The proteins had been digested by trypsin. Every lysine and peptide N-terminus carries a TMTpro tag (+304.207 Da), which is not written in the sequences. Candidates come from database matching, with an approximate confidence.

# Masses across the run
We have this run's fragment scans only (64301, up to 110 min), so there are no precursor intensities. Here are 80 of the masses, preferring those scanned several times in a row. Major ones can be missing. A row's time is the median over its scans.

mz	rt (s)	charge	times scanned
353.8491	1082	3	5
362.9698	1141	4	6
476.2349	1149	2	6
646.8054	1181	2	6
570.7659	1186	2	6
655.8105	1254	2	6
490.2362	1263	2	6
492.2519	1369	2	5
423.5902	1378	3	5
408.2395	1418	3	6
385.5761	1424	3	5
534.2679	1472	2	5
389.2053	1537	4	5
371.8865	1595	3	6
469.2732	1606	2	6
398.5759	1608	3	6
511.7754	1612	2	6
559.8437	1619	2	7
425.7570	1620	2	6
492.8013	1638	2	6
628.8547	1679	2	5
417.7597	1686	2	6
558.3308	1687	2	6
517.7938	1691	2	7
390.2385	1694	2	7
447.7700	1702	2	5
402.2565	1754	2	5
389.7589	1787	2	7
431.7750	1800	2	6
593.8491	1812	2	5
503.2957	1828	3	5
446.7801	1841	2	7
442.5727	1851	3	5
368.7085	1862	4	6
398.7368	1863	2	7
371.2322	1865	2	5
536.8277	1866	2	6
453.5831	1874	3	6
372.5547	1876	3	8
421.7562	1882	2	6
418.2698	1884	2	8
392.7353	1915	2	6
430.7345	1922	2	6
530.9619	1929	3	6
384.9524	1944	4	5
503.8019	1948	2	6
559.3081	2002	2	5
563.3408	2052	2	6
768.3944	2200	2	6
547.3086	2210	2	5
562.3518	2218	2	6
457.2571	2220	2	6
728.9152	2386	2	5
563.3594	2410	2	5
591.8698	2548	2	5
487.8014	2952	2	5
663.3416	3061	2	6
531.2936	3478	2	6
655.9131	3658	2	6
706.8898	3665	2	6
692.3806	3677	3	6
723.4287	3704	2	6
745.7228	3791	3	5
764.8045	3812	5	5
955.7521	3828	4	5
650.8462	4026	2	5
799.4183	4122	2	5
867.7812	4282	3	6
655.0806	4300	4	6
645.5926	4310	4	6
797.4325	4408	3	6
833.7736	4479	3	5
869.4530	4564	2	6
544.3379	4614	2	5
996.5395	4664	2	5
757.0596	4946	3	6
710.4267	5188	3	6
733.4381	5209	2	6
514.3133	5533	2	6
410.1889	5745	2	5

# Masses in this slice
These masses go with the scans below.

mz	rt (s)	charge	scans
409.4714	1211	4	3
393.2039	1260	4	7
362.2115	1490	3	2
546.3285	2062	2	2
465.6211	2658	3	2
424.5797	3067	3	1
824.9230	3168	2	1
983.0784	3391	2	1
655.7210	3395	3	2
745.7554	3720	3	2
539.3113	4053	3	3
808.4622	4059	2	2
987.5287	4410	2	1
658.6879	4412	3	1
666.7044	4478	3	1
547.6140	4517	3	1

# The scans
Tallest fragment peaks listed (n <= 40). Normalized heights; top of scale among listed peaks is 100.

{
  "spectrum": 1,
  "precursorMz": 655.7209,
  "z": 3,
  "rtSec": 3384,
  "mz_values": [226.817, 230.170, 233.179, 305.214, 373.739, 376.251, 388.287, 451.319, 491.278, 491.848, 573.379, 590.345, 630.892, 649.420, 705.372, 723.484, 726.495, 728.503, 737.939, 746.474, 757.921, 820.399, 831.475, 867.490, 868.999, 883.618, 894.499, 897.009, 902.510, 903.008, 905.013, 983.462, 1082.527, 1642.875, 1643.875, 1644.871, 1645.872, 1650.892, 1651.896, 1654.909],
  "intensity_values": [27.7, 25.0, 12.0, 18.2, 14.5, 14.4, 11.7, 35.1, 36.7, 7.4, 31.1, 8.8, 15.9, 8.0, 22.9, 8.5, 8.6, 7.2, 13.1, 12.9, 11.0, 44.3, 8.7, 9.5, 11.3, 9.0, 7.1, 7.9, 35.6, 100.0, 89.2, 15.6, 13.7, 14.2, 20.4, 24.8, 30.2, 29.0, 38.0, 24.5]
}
Match: ADVDDYVKK [99%]
Explained peaks:
* 305.214 = cleaved tag
* 376.251 = b1
* 451.319 = y1
* 491.278 = b2
* 491.848 = y3²⁺
* 573.379 = y4²⁺
* 590.345 = b3
* 630.892 = y5²⁺
* 705.372 = b4
* 737.939 = y7²⁺
* 757.921 = b8²⁺
* 820.399 = b5
* 883.618 = y2
* 983.462 = b6
* 1082.527 = b7

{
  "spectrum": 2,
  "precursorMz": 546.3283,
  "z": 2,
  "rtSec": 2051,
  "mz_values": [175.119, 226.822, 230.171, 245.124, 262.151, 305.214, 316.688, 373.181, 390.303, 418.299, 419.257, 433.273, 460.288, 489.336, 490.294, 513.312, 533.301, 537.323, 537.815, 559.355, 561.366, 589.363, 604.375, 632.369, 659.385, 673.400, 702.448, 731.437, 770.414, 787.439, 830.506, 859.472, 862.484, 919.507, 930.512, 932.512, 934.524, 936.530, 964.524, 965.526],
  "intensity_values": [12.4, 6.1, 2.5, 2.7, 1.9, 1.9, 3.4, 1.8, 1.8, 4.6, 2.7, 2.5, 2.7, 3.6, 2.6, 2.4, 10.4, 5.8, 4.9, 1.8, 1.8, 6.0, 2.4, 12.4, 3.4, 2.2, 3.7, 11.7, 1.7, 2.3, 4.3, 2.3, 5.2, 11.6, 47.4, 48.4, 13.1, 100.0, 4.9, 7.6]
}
Match: NNVVVSR [99%]
Explained peaks:
* 175.119 = y1
* 245.124 = y2-NH3
* 262.151 = y2
* 305.214 = cleaved tag
* 419.257 = b1
* 460.288 = y4
* 533.301 = b2
* 537.323 = prec-H2O²⁺
* 537.815 = prec-NH3²⁺
* 559.355 = y5
* 604.375 = a3
* 632.369 = b3
* 673.400 = y6
* 731.437 = b4
* 830.506 = b5

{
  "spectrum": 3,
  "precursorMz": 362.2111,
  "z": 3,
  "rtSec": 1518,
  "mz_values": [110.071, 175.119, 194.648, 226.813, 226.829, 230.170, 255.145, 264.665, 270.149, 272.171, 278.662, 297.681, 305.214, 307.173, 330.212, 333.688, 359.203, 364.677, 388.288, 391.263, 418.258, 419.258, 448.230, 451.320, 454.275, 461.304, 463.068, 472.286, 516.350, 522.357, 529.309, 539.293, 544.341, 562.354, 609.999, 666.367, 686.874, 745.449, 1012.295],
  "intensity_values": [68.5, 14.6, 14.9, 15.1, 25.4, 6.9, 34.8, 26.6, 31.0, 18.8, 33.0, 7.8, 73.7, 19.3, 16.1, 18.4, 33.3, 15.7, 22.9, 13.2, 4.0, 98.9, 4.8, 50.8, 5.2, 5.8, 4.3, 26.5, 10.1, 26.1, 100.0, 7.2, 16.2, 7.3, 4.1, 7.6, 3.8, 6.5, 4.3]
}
Match: NHGLSPR [99%]
Explained peaks:
* 110.071 = immonium H
* 175.119 = y1
* 255.145 = y2-NH3
* 270.149 = b2-NH3²⁺
* 272.171 = y2
* 278.662 = b2²⁺
* 305.214 = cleaved tag
* 307.173 = b3²⁺
* 333.688 = y6²⁺
* 359.203 = y3
* 391.263 = a1
* 419.258 = b1
* 454.275 = y4-H2O
* 472.286 = y4
* 529.309 = y5
* 539.293 = b2-NH3
* 666.367 = y6

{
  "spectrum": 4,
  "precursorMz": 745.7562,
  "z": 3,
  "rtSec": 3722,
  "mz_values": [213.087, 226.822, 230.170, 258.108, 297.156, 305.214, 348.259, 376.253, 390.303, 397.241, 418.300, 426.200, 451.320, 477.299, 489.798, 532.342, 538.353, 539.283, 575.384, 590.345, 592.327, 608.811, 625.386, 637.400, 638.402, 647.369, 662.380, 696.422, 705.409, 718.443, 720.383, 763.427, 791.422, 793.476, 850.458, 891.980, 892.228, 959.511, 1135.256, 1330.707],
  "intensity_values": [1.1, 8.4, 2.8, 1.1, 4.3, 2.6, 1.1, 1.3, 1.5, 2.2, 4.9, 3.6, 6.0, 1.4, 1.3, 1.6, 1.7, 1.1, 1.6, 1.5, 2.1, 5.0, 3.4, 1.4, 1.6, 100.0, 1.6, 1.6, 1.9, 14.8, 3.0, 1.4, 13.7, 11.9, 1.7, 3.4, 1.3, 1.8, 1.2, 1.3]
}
Match: TADQAPAQELIPASSK [99%]
Explained peaks:
* 297.156 = int QAP
* 305.214 = cleaved tag
* 397.241 = y5²⁺
* 426.200 = int PAQE
* 451.320 = y1
* 477.299 = b2
* 538.353 = y2
* 539.283 = int PAQEL
* 592.327 = b3
* 625.386 = y3
* 696.422 = y4
* 720.383 = b4
* 763.427 = a5
* 791.422 = b5
* 793.476 = y5
* 959.511 = b7

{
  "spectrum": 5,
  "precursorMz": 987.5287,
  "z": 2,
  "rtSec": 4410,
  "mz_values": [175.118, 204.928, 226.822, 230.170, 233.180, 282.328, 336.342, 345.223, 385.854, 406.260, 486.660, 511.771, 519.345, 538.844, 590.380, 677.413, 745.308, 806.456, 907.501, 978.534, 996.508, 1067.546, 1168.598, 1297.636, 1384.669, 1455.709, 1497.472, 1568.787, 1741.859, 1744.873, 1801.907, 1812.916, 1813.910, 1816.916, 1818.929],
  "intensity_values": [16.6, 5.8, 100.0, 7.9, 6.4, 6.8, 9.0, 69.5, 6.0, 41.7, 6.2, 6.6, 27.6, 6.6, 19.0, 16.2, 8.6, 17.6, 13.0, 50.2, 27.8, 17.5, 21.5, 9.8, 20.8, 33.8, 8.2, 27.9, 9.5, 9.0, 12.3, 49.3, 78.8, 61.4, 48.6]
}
Match: TIASETAPYYLDAVR [60%]; alternatively TLASETAPYYLDAVR [40%]
Mass alone cannot separate the I and L versions.
Explained peaks, assuming the first:
* 175.118 = y1
* 345.223 = y3
* 406.260 = b1
* 519.345 = b2
* 590.380 = b3
* 677.413 = b4
* 806.456 = b5
* 907.501 = b6
* 978.534 = b7
* 996.508 = y8
* 1067.546 = y9
* 1168.598 = y10
* 1297.636 = y11
* 1384.669 = y12
* 1455.709 = y13
* 1568.787 = y14

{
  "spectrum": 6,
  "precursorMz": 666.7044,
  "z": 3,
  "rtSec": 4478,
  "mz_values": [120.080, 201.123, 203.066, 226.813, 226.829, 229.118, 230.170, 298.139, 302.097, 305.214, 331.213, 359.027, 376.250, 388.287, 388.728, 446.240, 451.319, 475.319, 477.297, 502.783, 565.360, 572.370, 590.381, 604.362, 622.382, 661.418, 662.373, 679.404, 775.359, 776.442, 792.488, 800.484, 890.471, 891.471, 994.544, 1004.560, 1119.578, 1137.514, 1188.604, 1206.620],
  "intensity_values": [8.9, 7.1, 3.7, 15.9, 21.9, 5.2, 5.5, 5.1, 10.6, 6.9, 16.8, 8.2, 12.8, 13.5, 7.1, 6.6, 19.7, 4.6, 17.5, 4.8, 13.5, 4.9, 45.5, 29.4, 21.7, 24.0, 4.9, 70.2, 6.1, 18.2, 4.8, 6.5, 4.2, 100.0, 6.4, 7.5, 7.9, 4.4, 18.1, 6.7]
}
Match: ATLADDIDSLGGNK [99%]
Explained peaks:
* 201.123 = int SL
* 203.066 = int DS
* 229.118 = int DI
* 302.097 = int ADD
* 305.214 = cleaved tag
* 376.250 = b1
* 451.319 = y1
* 477.297 = b2
* 565.360 = y2
* 572.370 = b3-H2O
* 590.381 = b3
* 622.382 = y3
* 661.418 = b4
* 662.373 = y4-NH3
* 679.404 = y4
* 776.442 = b5
* 792.488 = y5
* 891.471 = b6
* 994.544 = y7
* 1004.560 = b7
* 1119.578 = b8
* 1188.604 = b9-H2O
* 1206.620 = b9

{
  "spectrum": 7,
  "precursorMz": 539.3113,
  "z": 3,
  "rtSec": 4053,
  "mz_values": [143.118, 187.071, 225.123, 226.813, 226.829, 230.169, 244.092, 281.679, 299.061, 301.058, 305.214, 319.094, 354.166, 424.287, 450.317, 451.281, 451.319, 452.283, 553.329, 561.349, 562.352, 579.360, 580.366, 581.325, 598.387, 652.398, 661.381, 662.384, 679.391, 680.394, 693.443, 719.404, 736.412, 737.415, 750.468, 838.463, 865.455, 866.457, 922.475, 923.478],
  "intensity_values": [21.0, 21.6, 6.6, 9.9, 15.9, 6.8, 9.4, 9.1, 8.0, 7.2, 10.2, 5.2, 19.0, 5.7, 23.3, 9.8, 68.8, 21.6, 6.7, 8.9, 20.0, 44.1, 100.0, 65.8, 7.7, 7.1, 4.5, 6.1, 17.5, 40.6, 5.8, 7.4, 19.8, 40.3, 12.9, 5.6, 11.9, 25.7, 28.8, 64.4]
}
Match: FEVGEGIEK [99%]
Explained peaks:
* 187.071 = int GE
* 244.092 = int GEG
* 281.679 = y2-H2O²⁺
* 305.214 = cleaved tag
* 424.287 = a1
* 451.319 = y1
* 452.283 = b1
* 553.329 = a2
* 562.352 = y2-H2O
* 580.366 = y2
* 581.325 = b2
* 652.398 = a3
* 662.384 = b3-H2O
* 680.394 = b3
* 693.443 = y3
* 719.404 = b4-H2O
* 737.415 = b4
* 750.468 = y4
* 838.463 = a5
* 866.457 = b5
* 923.478 = b6

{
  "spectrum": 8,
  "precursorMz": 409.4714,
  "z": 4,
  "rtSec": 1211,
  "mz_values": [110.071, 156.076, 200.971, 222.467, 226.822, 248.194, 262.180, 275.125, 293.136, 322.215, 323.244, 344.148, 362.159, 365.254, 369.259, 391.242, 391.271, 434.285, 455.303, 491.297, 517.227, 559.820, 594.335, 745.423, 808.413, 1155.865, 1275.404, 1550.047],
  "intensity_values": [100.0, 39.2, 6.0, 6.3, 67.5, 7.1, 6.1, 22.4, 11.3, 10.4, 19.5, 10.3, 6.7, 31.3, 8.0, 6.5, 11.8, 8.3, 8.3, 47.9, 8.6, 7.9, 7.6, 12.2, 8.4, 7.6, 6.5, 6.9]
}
Match: KEDHSHHH [99%]
Explained peaks:
* 110.071 = immonium H
* 156.076 = y1
* 275.125 = y2-H2O
* 293.136 = y2
* 344.148 = int HSH-H2O
* 362.159 = int HSH
* 369.259 = b1²⁺
* 491.297 = b3²⁺
* 517.227 = y4
* 559.820 = b4²⁺
* 594.335 = b5-H2O²⁺

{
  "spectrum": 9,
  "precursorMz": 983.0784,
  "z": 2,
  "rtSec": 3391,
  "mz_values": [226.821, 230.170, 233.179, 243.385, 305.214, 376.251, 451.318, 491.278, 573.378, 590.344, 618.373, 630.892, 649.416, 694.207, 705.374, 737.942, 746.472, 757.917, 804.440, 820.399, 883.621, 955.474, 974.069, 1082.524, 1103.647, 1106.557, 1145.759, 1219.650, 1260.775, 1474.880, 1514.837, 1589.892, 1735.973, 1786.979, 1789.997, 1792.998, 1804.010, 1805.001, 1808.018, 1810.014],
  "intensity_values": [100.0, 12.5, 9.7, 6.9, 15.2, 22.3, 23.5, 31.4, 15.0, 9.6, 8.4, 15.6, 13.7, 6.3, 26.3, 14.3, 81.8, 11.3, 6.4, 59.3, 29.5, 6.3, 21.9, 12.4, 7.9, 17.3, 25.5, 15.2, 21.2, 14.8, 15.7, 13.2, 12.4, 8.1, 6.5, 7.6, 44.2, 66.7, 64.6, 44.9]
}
Same neutral mass as scan 1, in a different charge state and at about the same time. The peaks in common include that scan's b5, b7, b8²⁺, y1, y2, y4²⁺, y5²⁺ and y7²⁺.
Match: ADVDDYVKK [99%]
Explained peaks:
* 305.214 = cleaved tag
* 376.251 = b1
* 451.318 = y1
* 491.278 = b2
* 573.378 = y4²⁺
* 590.344 = b3
* 630.892 = y5²⁺
* 705.374 = b4
* 737.942 = y7²⁺
* 757.917 = b8²⁺
* 820.399 = b5
* 883.621 = y2
* 974.069 = prec-H2O²⁺
* 1082.524 = b7
* 1145.759 = y4
* 1260.775 = y5
* 1474.880 = y7
* 1514.837 = b8
* 1589.892 = y8

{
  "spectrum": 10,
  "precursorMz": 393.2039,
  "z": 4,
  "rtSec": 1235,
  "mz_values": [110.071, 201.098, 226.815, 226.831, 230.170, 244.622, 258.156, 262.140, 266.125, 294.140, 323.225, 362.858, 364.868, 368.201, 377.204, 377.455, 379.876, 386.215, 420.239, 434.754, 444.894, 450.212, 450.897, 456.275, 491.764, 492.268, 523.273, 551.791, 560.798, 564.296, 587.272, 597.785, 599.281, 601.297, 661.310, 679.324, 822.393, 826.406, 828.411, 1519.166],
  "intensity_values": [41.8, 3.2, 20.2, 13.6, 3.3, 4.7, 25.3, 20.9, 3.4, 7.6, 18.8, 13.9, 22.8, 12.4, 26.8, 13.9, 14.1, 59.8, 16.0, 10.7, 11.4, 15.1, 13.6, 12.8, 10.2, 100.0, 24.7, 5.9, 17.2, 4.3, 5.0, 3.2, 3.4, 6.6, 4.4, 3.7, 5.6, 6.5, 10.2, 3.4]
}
Match: not identified

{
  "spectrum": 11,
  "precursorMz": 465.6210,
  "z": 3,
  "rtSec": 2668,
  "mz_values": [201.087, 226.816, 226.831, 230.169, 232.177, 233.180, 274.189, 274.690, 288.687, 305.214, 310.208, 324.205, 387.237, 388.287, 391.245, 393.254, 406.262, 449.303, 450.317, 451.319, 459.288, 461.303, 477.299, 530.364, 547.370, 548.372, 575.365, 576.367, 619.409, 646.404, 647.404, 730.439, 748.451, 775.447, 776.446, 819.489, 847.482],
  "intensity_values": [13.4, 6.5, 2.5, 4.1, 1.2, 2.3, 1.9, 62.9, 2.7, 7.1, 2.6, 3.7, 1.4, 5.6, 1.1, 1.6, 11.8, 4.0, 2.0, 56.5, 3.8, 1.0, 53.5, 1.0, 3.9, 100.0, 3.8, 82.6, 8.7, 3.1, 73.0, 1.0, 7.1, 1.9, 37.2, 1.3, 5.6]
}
Match: TAVAEAPK [99%]
Explained peaks:
* 201.087 = int AE
* 274.690 = y2²⁺
* 305.214 = cleaved tag
* 310.208 = y3²⁺
* 406.262 = b1
* 449.303 = a2
* 451.319 = y1
* 459.288 = b2-H2O
* 477.299 = b2
* 530.364 = y2-H2O
* 548.372 = y2
* 576.367 = b3
* 619.409 = y3
* 647.404 = b4
* 730.439 = y4-H2O
* 748.451 = y4
* 776.446 = b5
* 819.489 = y5
* 847.482 = b6

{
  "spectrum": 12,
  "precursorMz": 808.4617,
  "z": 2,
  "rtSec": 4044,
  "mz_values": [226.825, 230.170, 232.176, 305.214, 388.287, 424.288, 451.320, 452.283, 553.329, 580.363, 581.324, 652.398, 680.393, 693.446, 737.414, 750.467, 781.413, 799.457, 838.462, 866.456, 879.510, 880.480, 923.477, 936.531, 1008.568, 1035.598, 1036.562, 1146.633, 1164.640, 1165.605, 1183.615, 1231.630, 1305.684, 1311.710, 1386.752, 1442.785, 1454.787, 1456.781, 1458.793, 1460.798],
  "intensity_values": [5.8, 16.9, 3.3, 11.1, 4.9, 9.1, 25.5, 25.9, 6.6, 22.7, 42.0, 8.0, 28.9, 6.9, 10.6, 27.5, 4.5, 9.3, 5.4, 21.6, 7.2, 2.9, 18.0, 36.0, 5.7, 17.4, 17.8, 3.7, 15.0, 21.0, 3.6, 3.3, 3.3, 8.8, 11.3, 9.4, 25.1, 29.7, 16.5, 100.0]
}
Same neutral mass as scan 7, in a different charge state and at about the same time. Shared peaks include that scan's b3, b4, b5, b6, y1, y2, y3 and y4.
Match: FEVGEGIEK [99%]
Explained peaks:
* 305.214 = cleaved tag
* 424.288 = a1
* 451.320 = y1
* 452.283 = b1
* 553.329 = a2
* 580.363 = y2
* 581.324 = b2
* 652.398 = a3
* 680.393 = b3
* 693.446 = y3
* 737.414 = b4
* 750.467 = y4
* 799.457 = prec-H2O²⁺
* 838.462 = a5
* 866.456 = b5
* 879.510 = y5
* 923.477 = b6
* 936.531 = y6
* 1008.568 = a7
* 1035.598 = y7
* 1036.562 = b7
* 1146.633 = y8-H2O
* 1164.640 = y8
* 1165.605 = b8

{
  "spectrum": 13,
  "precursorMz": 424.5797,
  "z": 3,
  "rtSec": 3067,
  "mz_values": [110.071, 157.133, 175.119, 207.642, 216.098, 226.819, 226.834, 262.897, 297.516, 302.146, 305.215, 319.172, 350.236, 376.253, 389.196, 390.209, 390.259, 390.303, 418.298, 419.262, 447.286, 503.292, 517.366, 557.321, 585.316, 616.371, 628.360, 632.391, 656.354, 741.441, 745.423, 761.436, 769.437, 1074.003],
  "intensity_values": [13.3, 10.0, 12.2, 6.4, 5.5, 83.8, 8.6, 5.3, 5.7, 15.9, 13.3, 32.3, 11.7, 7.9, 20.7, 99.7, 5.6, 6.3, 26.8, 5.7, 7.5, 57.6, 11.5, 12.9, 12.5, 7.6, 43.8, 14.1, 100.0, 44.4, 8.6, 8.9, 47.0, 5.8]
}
Match: no peptide assigned

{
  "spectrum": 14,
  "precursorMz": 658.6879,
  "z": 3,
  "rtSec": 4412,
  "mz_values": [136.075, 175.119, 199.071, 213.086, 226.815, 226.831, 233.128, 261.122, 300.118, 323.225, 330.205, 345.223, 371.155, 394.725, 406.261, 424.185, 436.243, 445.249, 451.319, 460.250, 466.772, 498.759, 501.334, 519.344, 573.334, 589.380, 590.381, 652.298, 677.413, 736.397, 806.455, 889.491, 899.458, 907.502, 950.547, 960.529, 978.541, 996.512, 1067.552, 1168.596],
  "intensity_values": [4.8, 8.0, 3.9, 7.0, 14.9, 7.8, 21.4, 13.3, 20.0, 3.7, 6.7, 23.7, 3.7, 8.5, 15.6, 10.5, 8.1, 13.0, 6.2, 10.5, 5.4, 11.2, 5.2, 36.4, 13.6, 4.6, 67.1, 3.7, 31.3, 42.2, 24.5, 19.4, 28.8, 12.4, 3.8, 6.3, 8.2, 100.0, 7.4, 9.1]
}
Match: TIASETAPYYLDAVR [60%]; alternatively TLASETAPYYLDAVR [40%]
Mass alone cannot separate the I and L versions.
Explained peaks, assuming the first:
* 136.075 = immonium Y
* 175.119 = y1
* 233.128 = int PY-CO
* 261.122 = int PY
* 345.223 = y3
* 406.261 = b1
* 424.185 = int PYY
* 460.250 = y4
* 498.759 = y8²⁺
* 501.334 = b2-H2O
* 519.344 = b2
* 573.334 = y5
* 590.381 = b3
* 652.298 = int PYYLD
* 677.413 = b4
* 736.397 = y6
* 806.455 = b5
* 889.491 = b6-H2O
* 899.458 = y7
* 907.502 = b6
* 950.547 = a7
* 960.529 = b7-H2O
* 978.541 = b7
* 996.512 = y8
* 1067.552 = y9
* 1168.596 = y10

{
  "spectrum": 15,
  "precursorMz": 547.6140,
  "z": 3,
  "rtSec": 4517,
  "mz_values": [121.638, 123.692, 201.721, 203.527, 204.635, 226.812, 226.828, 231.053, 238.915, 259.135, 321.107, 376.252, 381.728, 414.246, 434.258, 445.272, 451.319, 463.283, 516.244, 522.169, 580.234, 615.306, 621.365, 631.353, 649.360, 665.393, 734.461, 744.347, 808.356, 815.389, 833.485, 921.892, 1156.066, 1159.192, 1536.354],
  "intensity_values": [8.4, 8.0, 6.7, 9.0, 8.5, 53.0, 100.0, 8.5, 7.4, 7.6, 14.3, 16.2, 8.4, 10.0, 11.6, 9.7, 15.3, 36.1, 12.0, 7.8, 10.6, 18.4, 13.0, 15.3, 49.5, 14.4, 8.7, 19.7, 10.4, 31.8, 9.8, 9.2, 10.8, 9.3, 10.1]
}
Match: ASWLAEVEEM(ox)R [99%]
Explained peaks:
* 376.252 = b1
* 445.272 = b2-H2O
* 463.283 = b2
* 516.244 = y4-CH4SO
* 580.234 = y4
* 615.306 = y5-CH4SO
* 621.365 = a3
* 631.353 = b3-H2O
* 649.360 = b3
* 744.347 = y6-CH4SO
* 808.356 = y6
* 815.389 = y7-CH4SO
* 833.485 = b5

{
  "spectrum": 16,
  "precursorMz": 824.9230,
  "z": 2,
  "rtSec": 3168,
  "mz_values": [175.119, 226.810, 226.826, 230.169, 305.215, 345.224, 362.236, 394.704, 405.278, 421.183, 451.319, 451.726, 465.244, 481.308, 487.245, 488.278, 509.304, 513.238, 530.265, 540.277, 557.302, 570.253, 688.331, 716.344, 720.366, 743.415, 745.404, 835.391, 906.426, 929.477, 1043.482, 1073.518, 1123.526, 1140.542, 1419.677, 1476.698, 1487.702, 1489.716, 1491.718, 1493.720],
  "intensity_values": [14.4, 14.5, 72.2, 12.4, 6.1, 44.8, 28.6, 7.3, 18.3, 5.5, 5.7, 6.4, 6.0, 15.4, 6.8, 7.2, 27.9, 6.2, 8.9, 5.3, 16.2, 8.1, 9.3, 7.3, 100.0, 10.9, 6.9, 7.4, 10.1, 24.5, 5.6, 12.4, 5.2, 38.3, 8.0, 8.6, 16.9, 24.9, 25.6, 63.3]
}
Match: GFPHADYPDAVR [99%]
Explained peaks:
* 175.119 = y1
* 305.215 = cleaved tag
* 345.224 = y3
* 362.236 = b1
* 421.183 = int PHAD
* 465.244 = b6²⁺
* 481.308 = a2
* 509.304 = b2
* 513.238 = y9-H2O²⁺
* 540.277 = y5-NH3
* 557.302 = y5
* 688.331 = b10²⁺
* 720.366 = y6
* 743.415 = b4
* 835.391 = y7
* 906.426 = y8
* 929.477 = b6
* 1043.482 = y9
* 1140.542 = y10

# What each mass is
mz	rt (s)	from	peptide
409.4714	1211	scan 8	KEDHSHHH
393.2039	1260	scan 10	unassigned
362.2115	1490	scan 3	NHGLSPR
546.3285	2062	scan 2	NNVVVSR
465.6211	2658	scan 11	TAVAEAPK
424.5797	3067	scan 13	unassigned
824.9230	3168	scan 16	GFPHADYPDAVR
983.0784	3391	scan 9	ADVDDYVKK
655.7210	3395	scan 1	ADVDDYVKK
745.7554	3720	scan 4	TADQAPAQELIPASSK
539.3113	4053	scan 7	FEVGEGIEK
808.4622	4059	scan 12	FEVGEGIEK
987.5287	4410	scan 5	TIASETAPYYLDAVR (I or L uncertain)
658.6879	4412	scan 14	TIASETAPYYLDAVR (I or L uncertain)
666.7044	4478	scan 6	ATLADDIDSLGGNK
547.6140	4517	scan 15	ASWLAEVEEM(ox)R